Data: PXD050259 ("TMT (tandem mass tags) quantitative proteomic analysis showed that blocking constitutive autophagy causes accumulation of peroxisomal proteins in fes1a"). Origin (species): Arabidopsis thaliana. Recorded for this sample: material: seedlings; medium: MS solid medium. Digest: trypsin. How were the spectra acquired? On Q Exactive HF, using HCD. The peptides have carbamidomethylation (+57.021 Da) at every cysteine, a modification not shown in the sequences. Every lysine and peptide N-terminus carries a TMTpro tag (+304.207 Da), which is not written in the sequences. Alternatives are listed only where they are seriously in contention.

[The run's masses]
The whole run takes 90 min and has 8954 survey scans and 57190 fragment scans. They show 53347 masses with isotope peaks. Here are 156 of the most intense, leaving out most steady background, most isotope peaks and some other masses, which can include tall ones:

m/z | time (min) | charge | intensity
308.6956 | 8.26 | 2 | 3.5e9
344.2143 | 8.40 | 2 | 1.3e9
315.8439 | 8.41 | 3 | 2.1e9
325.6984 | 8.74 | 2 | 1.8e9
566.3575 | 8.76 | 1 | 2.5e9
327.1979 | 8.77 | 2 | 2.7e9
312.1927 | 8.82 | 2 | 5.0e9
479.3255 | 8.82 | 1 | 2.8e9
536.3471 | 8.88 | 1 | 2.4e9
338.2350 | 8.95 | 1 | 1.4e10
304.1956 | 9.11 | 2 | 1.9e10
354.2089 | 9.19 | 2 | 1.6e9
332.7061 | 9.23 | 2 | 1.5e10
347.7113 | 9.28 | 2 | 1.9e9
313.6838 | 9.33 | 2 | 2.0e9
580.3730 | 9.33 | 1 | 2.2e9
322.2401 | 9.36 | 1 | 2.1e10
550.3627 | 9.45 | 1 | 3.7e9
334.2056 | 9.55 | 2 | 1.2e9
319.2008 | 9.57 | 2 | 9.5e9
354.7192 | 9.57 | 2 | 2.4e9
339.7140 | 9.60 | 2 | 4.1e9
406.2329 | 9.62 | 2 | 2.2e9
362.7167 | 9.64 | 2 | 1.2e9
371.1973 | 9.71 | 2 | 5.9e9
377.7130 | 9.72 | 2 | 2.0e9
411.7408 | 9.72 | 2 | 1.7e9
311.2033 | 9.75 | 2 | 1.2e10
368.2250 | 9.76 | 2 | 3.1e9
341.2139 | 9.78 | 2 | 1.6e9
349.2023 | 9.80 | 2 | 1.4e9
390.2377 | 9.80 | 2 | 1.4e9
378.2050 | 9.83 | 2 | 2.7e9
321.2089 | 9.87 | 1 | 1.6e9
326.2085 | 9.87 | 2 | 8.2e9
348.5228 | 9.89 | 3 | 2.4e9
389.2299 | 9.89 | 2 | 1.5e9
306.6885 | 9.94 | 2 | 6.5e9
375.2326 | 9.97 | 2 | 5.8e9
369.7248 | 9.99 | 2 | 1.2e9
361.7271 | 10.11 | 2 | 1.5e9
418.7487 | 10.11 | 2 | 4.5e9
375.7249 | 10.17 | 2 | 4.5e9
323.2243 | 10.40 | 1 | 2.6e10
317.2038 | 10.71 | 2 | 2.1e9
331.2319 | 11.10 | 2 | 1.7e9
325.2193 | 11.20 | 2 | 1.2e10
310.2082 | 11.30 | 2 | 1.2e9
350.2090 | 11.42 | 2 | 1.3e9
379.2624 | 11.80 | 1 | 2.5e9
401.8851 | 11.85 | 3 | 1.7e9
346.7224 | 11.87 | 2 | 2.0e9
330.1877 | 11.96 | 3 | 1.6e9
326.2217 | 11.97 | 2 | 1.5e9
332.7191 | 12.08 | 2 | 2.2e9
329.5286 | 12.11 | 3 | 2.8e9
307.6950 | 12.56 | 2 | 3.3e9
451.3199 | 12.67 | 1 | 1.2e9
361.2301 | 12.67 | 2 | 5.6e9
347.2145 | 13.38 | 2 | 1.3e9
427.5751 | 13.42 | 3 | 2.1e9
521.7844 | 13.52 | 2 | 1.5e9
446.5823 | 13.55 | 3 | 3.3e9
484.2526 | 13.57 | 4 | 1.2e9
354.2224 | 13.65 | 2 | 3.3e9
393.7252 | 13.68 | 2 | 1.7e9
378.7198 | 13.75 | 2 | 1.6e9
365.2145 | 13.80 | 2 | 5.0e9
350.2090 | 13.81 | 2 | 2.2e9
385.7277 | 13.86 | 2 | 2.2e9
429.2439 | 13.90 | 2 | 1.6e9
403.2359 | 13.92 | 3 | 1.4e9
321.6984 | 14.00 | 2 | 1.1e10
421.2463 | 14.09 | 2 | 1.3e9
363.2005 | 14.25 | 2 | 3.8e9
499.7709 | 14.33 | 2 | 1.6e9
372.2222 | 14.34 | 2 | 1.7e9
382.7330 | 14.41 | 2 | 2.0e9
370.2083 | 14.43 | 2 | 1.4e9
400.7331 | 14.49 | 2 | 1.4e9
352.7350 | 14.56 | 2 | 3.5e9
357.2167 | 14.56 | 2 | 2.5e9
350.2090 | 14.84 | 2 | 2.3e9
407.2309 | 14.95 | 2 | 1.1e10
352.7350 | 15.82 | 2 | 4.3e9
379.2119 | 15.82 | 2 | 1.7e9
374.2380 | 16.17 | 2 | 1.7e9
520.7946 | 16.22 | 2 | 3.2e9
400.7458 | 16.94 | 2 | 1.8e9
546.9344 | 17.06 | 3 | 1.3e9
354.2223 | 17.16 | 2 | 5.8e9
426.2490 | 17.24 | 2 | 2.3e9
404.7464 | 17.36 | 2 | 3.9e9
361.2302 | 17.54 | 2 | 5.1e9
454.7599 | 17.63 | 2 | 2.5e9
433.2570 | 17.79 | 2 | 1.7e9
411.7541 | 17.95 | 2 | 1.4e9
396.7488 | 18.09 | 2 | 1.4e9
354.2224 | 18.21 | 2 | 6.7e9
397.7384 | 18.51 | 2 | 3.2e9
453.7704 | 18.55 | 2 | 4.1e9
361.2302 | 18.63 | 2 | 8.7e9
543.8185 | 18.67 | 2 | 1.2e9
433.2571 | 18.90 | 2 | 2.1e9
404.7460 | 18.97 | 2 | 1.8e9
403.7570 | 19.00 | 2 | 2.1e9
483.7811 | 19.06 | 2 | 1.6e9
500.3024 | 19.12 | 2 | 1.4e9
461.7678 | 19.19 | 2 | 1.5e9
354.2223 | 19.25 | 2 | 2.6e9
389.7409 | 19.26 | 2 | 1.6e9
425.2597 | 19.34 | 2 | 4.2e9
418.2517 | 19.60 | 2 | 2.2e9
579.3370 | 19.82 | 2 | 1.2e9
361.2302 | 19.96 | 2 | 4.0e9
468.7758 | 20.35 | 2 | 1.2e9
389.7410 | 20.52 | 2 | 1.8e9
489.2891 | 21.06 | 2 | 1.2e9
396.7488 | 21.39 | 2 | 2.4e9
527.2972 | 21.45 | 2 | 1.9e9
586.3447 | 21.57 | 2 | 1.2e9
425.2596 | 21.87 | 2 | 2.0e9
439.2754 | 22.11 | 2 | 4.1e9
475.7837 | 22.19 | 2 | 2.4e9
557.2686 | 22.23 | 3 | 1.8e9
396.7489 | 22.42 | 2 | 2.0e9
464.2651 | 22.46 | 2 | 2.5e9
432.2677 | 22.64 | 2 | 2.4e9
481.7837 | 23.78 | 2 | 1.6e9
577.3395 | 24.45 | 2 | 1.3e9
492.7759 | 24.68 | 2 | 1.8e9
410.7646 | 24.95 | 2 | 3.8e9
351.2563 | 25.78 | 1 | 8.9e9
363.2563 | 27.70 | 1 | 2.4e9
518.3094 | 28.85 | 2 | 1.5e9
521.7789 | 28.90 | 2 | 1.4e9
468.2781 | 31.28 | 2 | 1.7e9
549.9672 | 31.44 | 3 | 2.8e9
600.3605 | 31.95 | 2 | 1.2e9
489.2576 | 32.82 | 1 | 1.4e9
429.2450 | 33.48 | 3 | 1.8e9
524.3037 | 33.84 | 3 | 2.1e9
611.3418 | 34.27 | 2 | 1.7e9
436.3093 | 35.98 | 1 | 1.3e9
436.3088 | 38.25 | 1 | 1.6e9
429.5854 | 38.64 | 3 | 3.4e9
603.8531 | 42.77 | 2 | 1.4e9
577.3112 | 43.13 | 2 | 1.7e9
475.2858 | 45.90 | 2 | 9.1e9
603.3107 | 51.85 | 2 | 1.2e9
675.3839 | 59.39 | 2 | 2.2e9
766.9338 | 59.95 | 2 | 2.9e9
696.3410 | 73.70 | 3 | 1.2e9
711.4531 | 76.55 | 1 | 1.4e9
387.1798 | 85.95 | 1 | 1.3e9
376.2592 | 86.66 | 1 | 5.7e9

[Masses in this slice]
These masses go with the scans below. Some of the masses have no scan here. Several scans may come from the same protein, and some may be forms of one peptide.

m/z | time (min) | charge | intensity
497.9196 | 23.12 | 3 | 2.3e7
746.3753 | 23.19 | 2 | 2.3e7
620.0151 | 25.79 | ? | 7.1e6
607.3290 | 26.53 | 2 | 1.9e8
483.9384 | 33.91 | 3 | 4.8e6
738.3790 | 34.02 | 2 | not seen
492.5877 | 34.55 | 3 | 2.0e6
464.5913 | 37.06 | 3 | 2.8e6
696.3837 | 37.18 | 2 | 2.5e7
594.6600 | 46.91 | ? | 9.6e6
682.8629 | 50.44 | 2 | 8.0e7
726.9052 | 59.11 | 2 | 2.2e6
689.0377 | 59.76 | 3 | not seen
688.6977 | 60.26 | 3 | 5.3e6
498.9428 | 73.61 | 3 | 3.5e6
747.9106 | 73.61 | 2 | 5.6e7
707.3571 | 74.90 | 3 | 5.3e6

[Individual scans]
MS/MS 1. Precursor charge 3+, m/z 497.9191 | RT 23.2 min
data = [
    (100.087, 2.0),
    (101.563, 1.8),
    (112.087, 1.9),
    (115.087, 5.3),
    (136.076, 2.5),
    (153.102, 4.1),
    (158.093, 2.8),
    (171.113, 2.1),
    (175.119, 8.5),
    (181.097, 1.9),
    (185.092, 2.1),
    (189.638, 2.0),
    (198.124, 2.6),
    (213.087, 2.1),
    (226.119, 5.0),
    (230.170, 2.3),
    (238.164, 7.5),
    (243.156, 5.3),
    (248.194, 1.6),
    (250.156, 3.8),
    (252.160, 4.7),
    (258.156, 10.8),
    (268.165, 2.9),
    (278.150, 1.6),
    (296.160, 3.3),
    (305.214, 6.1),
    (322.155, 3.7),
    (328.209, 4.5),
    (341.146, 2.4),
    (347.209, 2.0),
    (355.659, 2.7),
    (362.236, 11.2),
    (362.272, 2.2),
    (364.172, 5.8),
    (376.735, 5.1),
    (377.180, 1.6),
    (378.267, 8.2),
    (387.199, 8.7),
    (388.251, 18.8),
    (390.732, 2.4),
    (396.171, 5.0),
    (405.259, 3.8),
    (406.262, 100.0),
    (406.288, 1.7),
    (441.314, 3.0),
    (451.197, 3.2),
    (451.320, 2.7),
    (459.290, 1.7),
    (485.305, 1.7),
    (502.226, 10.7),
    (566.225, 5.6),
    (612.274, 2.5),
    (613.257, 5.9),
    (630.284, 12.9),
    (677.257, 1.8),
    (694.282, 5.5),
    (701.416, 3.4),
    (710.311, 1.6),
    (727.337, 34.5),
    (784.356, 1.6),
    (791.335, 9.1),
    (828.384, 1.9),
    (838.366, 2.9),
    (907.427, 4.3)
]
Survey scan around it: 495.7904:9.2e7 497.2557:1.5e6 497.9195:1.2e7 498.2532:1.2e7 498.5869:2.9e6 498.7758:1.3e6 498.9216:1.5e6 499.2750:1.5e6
Peptide: TPPTPQDEM[Oxidation]R, probability 0.99
Ions assigned: 112.087 R-NH3 immonium; 158.093 y1-NH3; 175.119 y1; 258.156 y2-CH4SO; 278.150 int(PPT-H2O); 296.160 int(PPT); 305.214 tag ion; 322.155 y2; 341.146 int(PQD); 364.172 y6-CH4SO(2+); 378.267 a1; 387.199 y3-CH4SO; 396.171 y6(2+); 406.262 b1; 451.197 y3; 485.305 b2-H2O; 502.226 y4-CH4SO; 566.225 y4; 630.284 y5-CH4SO; 677.257 y5-NH3; 694.282 y5; 701.416 b4; 727.337 y6-CH4SO; 791.335 y6; 828.384 y7-CH4SO

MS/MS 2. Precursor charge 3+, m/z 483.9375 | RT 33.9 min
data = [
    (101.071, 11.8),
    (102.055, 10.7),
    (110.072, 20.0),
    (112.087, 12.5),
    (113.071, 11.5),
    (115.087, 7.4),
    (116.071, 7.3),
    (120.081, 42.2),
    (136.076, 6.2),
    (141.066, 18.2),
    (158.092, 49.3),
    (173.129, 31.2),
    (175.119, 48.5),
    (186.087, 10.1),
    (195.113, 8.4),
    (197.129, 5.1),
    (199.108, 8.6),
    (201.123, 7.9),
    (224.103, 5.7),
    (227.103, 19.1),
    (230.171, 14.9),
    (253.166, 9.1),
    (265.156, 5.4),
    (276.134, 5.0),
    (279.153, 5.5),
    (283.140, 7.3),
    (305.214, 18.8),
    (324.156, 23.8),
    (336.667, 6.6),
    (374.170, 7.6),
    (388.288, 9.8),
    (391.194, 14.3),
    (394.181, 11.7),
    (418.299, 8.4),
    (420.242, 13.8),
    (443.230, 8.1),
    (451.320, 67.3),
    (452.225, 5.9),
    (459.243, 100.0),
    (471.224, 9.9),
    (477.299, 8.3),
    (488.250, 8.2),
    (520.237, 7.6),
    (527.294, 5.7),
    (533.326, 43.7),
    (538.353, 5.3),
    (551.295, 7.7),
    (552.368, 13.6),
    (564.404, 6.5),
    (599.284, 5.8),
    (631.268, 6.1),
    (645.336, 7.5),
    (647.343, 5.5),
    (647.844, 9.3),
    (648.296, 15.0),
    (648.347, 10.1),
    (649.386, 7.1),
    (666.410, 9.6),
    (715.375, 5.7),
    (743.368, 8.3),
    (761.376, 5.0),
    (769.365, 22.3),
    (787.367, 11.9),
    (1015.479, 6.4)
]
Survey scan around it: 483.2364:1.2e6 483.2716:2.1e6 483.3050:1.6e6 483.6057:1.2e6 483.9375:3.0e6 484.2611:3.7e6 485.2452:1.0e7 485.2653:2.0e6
Peptide: LDIRQESER, probability 0.95
Ions assigned: 101.071 Q immonium; 102.055 E immonium; 112.087 R-NH3 immonium; 158.092 y1-NH3; 175.119 y1; 305.214 tag ion; 374.170 y3-NH3; 391.194 y3; 418.299 b1; 459.243 y7(2+); 520.237 y4; 527.294 int(IRQE); 533.326 b2; 631.268 y5-NH3; 648.296 y5; 787.367 y6-NH3; 1015.479 y8-NH3

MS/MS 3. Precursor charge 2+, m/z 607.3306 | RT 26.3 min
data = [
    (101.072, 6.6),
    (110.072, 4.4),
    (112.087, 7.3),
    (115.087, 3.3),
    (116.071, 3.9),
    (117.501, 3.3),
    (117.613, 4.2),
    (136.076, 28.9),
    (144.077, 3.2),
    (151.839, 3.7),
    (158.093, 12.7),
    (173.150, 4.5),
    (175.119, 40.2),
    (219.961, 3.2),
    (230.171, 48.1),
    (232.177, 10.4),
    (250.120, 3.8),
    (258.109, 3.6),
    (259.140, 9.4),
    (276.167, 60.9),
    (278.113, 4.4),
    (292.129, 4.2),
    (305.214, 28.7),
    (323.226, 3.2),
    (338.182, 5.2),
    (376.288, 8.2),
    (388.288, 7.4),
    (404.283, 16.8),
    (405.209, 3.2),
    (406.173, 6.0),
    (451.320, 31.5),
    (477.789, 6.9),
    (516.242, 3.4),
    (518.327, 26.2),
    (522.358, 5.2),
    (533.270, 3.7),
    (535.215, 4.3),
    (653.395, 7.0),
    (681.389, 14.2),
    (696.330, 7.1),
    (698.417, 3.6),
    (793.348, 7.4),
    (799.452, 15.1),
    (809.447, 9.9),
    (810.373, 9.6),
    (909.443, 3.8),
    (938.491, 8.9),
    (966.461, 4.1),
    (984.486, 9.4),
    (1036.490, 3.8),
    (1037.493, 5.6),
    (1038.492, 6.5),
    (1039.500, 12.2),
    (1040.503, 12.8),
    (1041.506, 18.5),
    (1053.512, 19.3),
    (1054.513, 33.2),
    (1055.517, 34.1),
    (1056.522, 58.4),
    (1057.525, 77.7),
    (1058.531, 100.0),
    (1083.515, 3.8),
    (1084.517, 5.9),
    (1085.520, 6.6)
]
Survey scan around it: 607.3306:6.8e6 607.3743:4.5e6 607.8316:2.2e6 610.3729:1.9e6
Peptide: VNYQETR, probability 0.99
Ions assigned: 101.072 Q immonium; 112.087 R-NH3 immonium; 136.076 Y immonium; 158.093 y1-NH3; 175.119 y1; 259.140 y2-NH3; 276.167 y2; 305.214 tag ion; 376.288 a1; 404.283 b1; 405.209 y3; 406.173 int(NYQ); 516.242 y4-NH3; 518.327 b2; 533.270 y4; 535.215 int(NYQE); 653.395 a3; 681.389 b3; 696.330 y5; 793.348 y6-NH3; 809.447 b4; 810.373 y6; 938.491 b5

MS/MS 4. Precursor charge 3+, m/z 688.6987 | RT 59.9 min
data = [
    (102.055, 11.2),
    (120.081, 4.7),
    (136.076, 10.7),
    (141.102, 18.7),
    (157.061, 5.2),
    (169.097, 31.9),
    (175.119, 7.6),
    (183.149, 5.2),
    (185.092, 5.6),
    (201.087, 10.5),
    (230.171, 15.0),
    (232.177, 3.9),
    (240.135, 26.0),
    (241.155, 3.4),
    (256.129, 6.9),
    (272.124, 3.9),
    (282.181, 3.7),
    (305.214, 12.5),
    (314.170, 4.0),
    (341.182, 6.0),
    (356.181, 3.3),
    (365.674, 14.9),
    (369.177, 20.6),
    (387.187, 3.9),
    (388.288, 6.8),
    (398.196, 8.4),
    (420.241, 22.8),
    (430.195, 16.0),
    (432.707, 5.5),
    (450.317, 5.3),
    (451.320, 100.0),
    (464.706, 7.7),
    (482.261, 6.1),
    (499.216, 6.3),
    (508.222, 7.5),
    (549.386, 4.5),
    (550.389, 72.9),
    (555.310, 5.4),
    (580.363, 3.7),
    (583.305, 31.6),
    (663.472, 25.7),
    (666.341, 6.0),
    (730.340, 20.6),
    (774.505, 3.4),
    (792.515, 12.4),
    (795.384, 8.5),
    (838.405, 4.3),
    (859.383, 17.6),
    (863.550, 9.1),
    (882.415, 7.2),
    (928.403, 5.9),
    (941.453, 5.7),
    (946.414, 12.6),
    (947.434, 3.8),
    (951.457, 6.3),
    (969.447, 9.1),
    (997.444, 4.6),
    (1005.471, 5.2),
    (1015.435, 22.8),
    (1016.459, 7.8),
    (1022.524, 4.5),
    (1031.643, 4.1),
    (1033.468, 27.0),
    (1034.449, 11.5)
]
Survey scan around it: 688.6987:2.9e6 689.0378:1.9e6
Peptide: DYM[Oxidation]ESSPAAELVK, probability 0.99
Ions assigned: 102.055 E immonium; 136.076 Y immonium; 141.102 int(PA-CO); 169.097 int(PA); 185.092 int(SP); 201.087 int(AE); 240.135 int(PAA); 256.129 int(SPA); 272.124 int(SSP); 305.214 tag ion; 314.170 int(AEL); 369.177 int(PAAE); 420.241 b1; 451.320 y1; 482.261 int(PAAEL); 550.389 y2; 555.310 a2; 583.305 b2; 663.472 y3; 666.341 b3-CH4SO; 730.340 b3; 774.505 y4-H2O; 792.515 y4; 795.384 b4-CH4SO; 859.383 b4; 863.550 y5; 882.415 b5-CH4SO; 928.403 b5-H2O; 946.414 b5; 969.447 b6-CH4SO; 1015.435 b6-H2O; 1031.643 y7

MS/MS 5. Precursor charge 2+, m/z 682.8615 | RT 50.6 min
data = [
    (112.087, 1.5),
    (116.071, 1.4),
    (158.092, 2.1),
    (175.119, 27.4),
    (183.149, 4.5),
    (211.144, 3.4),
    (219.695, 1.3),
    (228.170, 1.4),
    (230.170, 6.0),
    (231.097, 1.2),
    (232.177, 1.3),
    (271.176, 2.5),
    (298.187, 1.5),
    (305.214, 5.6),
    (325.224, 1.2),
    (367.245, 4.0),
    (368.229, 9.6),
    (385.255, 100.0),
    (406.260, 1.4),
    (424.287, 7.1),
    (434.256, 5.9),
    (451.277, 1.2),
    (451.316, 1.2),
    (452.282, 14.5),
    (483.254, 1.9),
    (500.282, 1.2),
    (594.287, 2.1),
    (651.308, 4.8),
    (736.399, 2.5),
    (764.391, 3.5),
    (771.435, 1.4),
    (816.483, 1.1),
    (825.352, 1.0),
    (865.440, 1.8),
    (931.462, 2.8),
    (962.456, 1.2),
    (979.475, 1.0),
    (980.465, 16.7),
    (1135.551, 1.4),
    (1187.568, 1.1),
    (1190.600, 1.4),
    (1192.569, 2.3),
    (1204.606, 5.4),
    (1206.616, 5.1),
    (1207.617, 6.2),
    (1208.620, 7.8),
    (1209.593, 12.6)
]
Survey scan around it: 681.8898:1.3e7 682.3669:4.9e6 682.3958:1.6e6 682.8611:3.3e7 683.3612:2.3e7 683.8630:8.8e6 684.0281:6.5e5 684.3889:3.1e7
Peptide: ECGITDPLR, probability 0.99
Ions assigned: 112.087 R-NH3 immonium; 158.092 y1-NH3; 175.119 y1; 183.149 int(PL-CO); 211.144 int(PL); 271.176 y2-NH3; 305.214 tag ion; 367.245 y3-H2O; 368.229 y3-NH3; 385.255 y3; 406.260 a1; 434.256 b1; 483.254 y4-NH3; 500.282 y4; 594.287 b2; 651.308 b3; 736.399 a4; 764.391 b4; 771.435 y7; 865.440 b5; 931.462 y8; 962.456 b6-H2O; 980.465 b6; 1190.600 b8

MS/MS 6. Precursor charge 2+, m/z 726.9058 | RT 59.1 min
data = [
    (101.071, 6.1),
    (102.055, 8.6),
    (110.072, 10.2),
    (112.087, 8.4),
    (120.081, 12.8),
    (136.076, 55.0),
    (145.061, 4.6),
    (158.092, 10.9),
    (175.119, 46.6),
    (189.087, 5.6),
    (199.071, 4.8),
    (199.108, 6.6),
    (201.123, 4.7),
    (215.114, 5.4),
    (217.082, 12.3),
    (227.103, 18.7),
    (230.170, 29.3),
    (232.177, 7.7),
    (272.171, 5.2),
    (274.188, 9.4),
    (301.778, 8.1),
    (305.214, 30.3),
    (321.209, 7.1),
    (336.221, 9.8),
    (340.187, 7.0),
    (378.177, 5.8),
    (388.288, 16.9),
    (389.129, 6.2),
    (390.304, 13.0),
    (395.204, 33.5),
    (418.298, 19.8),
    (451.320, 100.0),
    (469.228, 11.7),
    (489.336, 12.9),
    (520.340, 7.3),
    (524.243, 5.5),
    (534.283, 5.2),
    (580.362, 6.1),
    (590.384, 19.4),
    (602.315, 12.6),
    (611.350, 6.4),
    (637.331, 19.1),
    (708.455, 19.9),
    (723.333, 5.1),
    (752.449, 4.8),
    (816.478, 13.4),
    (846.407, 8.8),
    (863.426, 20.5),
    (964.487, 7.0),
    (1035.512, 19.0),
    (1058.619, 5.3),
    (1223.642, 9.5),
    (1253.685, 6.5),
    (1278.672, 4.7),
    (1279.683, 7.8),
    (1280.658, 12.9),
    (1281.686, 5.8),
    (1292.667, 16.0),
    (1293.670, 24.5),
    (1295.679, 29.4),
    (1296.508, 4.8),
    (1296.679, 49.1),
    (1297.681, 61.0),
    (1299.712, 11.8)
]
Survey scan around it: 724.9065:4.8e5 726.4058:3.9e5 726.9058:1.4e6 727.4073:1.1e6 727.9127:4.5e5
Peptide: LATPELEYGR, probability 0.99
Ions assigned: 102.055 E immonium; 112.087 R-NH3 immonium; 136.076 Y immonium; 158.092 y1-NH3; 175.119 y1; 215.114 y2-NH3; 305.214 tag ion; 340.187 int(PEL); 378.177 y3-NH3; 390.304 a1; 395.204 y3; 418.298 b1; 469.228 int(PELE); 489.336 b2; 524.243 y4; 590.384 b3; 637.331 y5; 816.478 b5; 846.407 y7-NH3; 863.426 y7; 1035.512 y9

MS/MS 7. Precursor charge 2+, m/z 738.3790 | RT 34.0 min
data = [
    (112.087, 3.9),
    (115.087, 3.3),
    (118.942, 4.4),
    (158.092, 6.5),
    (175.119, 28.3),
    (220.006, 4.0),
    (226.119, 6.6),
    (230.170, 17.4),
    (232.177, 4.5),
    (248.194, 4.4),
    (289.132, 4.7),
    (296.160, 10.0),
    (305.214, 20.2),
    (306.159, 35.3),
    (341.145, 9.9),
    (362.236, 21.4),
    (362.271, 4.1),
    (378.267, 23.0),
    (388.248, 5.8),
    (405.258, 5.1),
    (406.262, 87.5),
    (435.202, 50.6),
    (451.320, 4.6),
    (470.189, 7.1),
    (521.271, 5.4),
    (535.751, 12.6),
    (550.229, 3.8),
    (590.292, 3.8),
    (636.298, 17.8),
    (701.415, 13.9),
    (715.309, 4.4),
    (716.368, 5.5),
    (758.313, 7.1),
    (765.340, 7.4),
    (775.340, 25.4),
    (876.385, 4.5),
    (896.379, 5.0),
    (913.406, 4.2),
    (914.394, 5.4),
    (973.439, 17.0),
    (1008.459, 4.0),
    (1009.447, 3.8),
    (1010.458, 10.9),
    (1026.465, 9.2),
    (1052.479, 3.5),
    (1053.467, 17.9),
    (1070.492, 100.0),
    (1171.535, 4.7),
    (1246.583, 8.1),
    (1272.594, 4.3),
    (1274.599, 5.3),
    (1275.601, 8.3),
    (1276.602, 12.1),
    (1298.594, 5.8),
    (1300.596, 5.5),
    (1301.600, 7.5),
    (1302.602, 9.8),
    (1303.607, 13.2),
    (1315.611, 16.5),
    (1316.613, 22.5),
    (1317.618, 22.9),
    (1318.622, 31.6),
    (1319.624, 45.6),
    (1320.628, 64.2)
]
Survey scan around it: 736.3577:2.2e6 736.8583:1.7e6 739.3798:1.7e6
Compared with scan 1, the neutral mass is about 15.99 Da lighter. Shared peaks include that scan's b1, b4 and y1. Moved by the same mass: that scan's y2 to 306.159, y3 to 435.202, y4 to 550.229, y6 to 775.340.
Peptide: TPPTPQDEMR, probability 0.99
Ions assigned: 112.087 R-NH3 immonium; 158.092 y1-NH3; 175.119 y1; 226.119 int(PQ); 289.132 y2-NH3; 296.160 int(PPT); 305.214 tag ion; 306.159 y2; 341.145 int(PQD); 378.267 a1; 406.262 b1; 435.202 y3; 470.189 int(PQDE); 521.271 int(PPTPQ); 535.751 y9(2+); 550.229 y4; 636.298 int(PPTPQD); 701.415 b4; 758.313 y6-NH3; 775.340 y6; 876.385 y7; 973.439 y8; 1052.479 y9-H2O; 1053.467 y9-NH3; 1070.492 y9

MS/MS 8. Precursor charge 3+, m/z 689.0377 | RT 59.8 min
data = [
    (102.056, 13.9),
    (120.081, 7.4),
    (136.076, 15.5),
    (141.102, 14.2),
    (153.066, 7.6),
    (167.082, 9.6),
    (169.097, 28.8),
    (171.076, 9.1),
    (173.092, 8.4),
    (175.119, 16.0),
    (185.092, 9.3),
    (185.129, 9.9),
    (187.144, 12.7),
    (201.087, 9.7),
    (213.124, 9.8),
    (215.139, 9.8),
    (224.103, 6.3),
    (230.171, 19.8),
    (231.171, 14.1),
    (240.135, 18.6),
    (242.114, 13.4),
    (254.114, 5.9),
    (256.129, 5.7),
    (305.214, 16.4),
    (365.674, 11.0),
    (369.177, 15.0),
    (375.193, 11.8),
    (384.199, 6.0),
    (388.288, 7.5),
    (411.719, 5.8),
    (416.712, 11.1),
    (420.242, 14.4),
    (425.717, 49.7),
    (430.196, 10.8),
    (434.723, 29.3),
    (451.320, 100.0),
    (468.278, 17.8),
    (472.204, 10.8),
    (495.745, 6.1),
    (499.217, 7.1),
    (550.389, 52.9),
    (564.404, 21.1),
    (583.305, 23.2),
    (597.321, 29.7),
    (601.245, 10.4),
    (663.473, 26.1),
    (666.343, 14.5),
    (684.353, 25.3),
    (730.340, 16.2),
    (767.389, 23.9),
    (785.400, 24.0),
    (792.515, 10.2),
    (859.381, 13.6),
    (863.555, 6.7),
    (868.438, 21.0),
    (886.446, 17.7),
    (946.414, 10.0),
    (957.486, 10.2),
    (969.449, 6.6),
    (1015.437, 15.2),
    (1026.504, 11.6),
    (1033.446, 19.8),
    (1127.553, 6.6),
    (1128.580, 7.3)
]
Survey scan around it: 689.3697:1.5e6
Peptide: DYM[Oxidation]ESSPAAELVK selected as M+1, probability 0.99
Ions assigned: 102.056 E immonium; 136.076 Y immonium; 240.135 int(PAA); 256.129 int(SPA); 305.214 tag ion; 369.177 int(PAAE); 420.242 b1; 451.320 y1; 550.389 y2; 583.305 b2; 663.473 y3; 666.343 b3-CH4SO; 730.340 b3; 792.515 y4; 859.381 b4; 863.555 y5; 946.414 b5; 969.449 b6-CH4SO; 1015.437 b6-H2O; 1033.446 b6

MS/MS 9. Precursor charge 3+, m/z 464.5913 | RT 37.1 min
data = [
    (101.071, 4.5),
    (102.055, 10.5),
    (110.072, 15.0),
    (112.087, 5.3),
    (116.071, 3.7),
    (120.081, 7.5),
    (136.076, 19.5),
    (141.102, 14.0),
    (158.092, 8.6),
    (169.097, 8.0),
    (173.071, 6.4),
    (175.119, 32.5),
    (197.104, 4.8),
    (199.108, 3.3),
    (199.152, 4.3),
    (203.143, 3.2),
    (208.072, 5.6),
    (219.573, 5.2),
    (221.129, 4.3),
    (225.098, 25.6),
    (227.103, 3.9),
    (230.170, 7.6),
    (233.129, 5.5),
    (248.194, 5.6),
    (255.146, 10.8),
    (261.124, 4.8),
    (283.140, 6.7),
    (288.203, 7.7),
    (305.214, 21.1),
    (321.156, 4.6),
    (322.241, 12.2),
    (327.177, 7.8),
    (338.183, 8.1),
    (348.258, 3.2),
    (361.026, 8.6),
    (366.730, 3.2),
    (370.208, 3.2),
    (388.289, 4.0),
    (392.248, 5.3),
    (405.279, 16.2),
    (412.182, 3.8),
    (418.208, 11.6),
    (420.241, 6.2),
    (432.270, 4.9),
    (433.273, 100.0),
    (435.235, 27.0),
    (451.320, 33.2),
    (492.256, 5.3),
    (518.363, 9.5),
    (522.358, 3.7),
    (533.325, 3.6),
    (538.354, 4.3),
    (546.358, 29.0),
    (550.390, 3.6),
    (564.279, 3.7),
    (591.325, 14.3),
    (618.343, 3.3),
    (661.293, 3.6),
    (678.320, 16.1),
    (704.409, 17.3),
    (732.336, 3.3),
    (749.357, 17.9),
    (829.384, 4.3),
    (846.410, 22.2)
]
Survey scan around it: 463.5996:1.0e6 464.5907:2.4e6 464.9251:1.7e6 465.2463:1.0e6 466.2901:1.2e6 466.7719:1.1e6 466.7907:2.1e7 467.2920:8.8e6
Peptide: QIPANEPYR, probability 0.99
Ions assigned: 101.071 Q immonium; 102.055 E immonium; 112.087 R-NH3 immonium; 136.076 Y immonium; 141.102 int(PA-CO); 158.092 y1-NH3; 169.097 int(PA); 175.119 y1; 199.108 int(EP-CO); 227.103 int(EP); 233.129 int(PY-CO); 261.124 int(PY); 283.140 int(PAN); 305.214 tag ion; 321.156 y2-NH3; 338.183 y2; 405.279 a1; 412.182 int(PANE); 418.208 y3-NH3; 433.273 b1; 435.235 y3; 518.363 a2; 546.358 b2; 564.279 y4; 661.293 y5-NH3; 678.320 y5; 732.336 y6-NH3; 749.357 y6; 829.384 y7-NH3; 846.410 y7

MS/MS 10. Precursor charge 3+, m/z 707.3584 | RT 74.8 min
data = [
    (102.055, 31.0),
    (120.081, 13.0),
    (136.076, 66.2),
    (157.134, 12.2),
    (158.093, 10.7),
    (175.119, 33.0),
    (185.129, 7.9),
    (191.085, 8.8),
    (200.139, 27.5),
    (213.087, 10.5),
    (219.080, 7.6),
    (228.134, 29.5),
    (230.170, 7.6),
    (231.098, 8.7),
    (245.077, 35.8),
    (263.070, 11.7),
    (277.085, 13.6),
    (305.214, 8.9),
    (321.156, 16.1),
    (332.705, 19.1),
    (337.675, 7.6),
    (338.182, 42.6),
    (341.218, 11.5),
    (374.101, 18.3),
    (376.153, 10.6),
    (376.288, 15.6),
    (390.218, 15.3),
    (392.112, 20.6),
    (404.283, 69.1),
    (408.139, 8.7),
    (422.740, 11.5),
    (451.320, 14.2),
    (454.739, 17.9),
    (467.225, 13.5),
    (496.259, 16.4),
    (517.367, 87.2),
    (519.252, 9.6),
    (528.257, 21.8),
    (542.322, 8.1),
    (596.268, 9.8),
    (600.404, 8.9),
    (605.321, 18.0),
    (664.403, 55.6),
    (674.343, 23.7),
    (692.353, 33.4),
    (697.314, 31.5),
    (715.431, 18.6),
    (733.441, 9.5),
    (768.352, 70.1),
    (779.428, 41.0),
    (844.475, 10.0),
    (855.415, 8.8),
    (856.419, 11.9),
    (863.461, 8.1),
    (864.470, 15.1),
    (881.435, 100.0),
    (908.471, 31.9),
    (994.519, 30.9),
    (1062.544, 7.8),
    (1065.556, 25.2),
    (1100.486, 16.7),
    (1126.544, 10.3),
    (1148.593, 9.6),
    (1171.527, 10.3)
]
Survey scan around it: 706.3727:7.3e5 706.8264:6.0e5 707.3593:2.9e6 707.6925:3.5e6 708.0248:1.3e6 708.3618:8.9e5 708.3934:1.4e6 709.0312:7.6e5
Peptide: VLM[Oxidation]DEM[Oxidation]AIIATEEYR, probability 0.99
Ions assigned: 102.055 E immonium; 136.076 Y immonium; 157.134 int(AI-CO); 158.093 y1-NH3; 175.119 y1; 185.129 int(AI); 191.085 int(M[Oxidation]A-CO); 213.087 int(TE-H2O); 219.080 int(M[Oxidation]A); 231.098 int(TE); 245.077 int(DE); 263.070 int(M[Oxidation]D); 277.085 int(EM[Oxidation]); 305.214 tag ion; 321.156 y2-NH3; 338.182 y2; 374.101 int(M[Oxidation]DE-H2O); 376.153 int(LM[Oxidation]D); 376.288 a1; 392.112 int(M[Oxidation]DE); 404.283 b1; 467.225 y3; 517.367 b2; 596.268 y4; 600.404 b3-CH4SO; 664.403 b3; 697.314 y5; 715.431 b4-CH4SO; 768.352 y6; 779.428 b4; 844.475 b5-CH4SO; 881.435 y7; 908.471 b5; 994.519 y8; 1062.544 b7-CH4SO; 1065.556 y9; 1126.544 b7; 1148.593 y10-CH4SO

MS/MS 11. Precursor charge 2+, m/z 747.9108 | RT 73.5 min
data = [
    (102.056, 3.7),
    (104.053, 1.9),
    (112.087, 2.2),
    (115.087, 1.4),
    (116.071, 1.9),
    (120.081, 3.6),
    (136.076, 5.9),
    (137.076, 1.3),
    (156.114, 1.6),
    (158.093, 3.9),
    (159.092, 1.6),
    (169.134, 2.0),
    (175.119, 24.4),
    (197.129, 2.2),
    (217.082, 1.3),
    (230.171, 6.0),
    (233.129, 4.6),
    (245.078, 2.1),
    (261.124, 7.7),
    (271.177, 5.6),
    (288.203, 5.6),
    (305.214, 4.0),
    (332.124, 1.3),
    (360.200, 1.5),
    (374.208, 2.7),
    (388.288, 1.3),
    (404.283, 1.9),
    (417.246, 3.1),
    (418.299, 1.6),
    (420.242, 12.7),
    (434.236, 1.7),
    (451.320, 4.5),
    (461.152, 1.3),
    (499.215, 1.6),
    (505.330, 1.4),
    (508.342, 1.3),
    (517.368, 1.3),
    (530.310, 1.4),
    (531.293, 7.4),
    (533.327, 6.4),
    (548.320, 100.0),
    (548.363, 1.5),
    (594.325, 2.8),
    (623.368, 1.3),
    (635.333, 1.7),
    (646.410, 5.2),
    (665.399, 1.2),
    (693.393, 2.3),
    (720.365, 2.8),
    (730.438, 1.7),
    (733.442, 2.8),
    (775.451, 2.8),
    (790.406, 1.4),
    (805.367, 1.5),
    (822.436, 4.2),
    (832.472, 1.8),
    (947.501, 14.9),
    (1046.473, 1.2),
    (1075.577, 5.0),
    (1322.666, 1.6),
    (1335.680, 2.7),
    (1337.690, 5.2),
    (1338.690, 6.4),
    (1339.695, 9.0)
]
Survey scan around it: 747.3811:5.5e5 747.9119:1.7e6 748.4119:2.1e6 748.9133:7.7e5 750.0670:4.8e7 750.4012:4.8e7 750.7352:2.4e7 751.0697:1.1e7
Peptide: DILEGDPYLR, probability 0.99
Ions assigned: 102.056 E immonium; 112.087 R-NH3 immonium; 136.076 Y immonium; 158.093 y1-NH3; 175.119 y1; 233.129 int(PY-CO); 261.124 int(PY); 271.177 y2-NH3; 288.203 y2; 305.214 tag ion; 374.208 int(PYL); 420.242 b1; 434.236 y3-NH3; 505.330 a2; 530.310 y4-H2O; 531.293 y4-NH3; 533.327 b2; 548.320 y4; 646.410 b3; 720.365 y6; 775.451 b4; 832.472 b5; 947.501 b6; 1075.577 y9
Looks chimeric with: TMGVEPVIM[Oxidation]SAGELESDR [z=3] - 594.325 b3; 693.393 b4; 805.367 y7; 822.436 b5

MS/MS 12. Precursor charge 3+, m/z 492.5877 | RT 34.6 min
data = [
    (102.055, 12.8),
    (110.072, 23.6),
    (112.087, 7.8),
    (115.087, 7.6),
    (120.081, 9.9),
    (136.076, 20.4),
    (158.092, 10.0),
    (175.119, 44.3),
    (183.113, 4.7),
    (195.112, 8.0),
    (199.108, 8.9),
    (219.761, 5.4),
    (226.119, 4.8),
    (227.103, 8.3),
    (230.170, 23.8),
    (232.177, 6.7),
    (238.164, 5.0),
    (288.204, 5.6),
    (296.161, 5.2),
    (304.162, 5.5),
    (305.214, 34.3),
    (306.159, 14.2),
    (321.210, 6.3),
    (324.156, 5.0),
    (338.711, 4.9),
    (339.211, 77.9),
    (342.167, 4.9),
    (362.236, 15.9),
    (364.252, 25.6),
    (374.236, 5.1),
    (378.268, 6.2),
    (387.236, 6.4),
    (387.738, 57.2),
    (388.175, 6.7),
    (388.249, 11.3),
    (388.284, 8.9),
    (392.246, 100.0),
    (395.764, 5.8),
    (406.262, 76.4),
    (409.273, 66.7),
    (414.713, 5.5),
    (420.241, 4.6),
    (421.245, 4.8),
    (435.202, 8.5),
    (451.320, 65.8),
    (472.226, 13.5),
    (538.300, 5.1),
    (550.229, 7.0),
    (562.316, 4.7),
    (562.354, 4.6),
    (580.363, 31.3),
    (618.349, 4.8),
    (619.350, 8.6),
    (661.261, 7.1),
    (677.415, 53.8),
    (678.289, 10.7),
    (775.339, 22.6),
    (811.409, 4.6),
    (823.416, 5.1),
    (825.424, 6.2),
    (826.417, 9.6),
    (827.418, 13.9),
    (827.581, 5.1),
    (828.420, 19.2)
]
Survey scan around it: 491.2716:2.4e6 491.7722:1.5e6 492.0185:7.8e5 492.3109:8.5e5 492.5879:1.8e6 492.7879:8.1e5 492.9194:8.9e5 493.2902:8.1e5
Same neutral mass as scan 7, in a different charge state. Shared peaks include scan 7's b1, y1, y2, y3, y4 and y6.
Peptide: TPPTPQDEMR, probability 0.99
Ions assigned: 102.055 E immonium; 112.087 R-NH3 immonium; 158.092 y1-NH3; 175.119 y1; 305.214 tag ion; 306.159 y2; 378.268 a1; 388.175 y6(2+); 406.262 b1; 435.202 y3; 550.229 y4; 661.261 y5-NH3; 678.289 y5; 775.339 y6

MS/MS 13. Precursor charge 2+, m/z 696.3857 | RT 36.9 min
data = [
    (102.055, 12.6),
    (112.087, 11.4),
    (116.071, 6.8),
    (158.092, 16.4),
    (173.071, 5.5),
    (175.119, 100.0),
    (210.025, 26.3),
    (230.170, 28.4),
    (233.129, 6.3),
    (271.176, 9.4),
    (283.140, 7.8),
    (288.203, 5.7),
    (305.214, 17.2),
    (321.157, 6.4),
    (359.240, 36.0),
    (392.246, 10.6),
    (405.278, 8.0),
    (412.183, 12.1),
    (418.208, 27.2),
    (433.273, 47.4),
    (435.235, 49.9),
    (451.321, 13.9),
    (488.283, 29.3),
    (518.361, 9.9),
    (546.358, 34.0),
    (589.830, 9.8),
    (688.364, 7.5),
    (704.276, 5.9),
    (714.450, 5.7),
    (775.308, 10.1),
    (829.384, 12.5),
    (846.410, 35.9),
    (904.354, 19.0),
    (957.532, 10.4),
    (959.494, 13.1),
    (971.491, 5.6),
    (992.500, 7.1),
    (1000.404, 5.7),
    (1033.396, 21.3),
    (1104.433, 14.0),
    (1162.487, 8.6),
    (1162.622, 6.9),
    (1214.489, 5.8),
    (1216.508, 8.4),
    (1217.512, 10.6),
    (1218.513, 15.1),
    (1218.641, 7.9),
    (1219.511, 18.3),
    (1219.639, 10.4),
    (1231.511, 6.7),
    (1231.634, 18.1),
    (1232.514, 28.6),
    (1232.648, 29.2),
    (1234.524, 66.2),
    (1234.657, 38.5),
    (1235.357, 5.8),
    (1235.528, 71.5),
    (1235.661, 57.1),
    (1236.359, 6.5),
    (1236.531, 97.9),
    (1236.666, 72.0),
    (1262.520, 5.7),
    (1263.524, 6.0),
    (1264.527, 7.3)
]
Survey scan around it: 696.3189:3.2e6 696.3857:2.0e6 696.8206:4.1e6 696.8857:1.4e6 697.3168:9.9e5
The same neutral mass as scan 9, in a different charge state and at about the same time. Shared peaks include that scan's b1, b2, y1, y3 and y7.
Peptide: QIPANEPYR, probability 0.99
Ions assigned: 102.055 E immonium; 112.087 R-NH3 immonium; 158.092 y1-NH3; 175.119 y1; 283.140 int(PAN); 305.214 tag ion; 321.157 y2-NH3; 405.278 a1; 412.183 int(PANE); 418.208 y3-NH3; 433.273 b1; 435.235 y3; 518.361 a2; 546.358 b2; 714.450 b4; 829.384 y7-NH3; 846.410 y7; 957.532 b6; 959.494 y8

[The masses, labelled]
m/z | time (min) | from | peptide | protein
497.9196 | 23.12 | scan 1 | TPPTPQDEM[Oxidation]R | PPC2 (or a close relative)
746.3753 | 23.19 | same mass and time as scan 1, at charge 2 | TPPTPQDEM[Oxidation]R | PPC2 (or a close relative)
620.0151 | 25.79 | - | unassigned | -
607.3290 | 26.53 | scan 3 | VNYQETR | PPC2
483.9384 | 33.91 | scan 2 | LDIRQESER | PPC2 (or a close relative)
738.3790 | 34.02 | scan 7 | TPPTPQDEMR | PPC2 (or a close relative)
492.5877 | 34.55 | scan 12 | TPPTPQDEMR | PPC2 (or a close relative)
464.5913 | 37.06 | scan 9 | QIPANEPYR | PPC2
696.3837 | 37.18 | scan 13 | QIPANEPYR | PPC2
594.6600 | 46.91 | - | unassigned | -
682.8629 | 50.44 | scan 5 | ECGITDPLR | PPC2
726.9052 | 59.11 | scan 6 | LATPELEYGR | PPC2 (or a close relative)
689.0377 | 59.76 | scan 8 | DYM[Oxidation]ESSPAAELVK selected as M+1 | PPC2
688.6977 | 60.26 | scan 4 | DYM[Oxidation]ESSPAAELVK | PPC2
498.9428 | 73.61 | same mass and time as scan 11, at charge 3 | DILEGDPYLR | PPC2
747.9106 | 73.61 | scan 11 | DILEGDPYLR | PPC2
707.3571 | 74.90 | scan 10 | VLM[Oxidation]DEM[Oxidation]AIIATEEYR | PPC2

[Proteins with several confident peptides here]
- Scans 1, 2, 3, 4, 5, 6, 7, 8, 9, 10, 11, 12 and 13: 9 peptides of Phosphoenolpyruvate carboxylase 2 (PPC2, Q5GM68). These scans cover residues 228-237, 357-365, 446-454, 545-553, 708-722, 737-746, 855-861, 872-881 and 921-933 of its 963 residues. 3 of the peptides could also come from a close relative.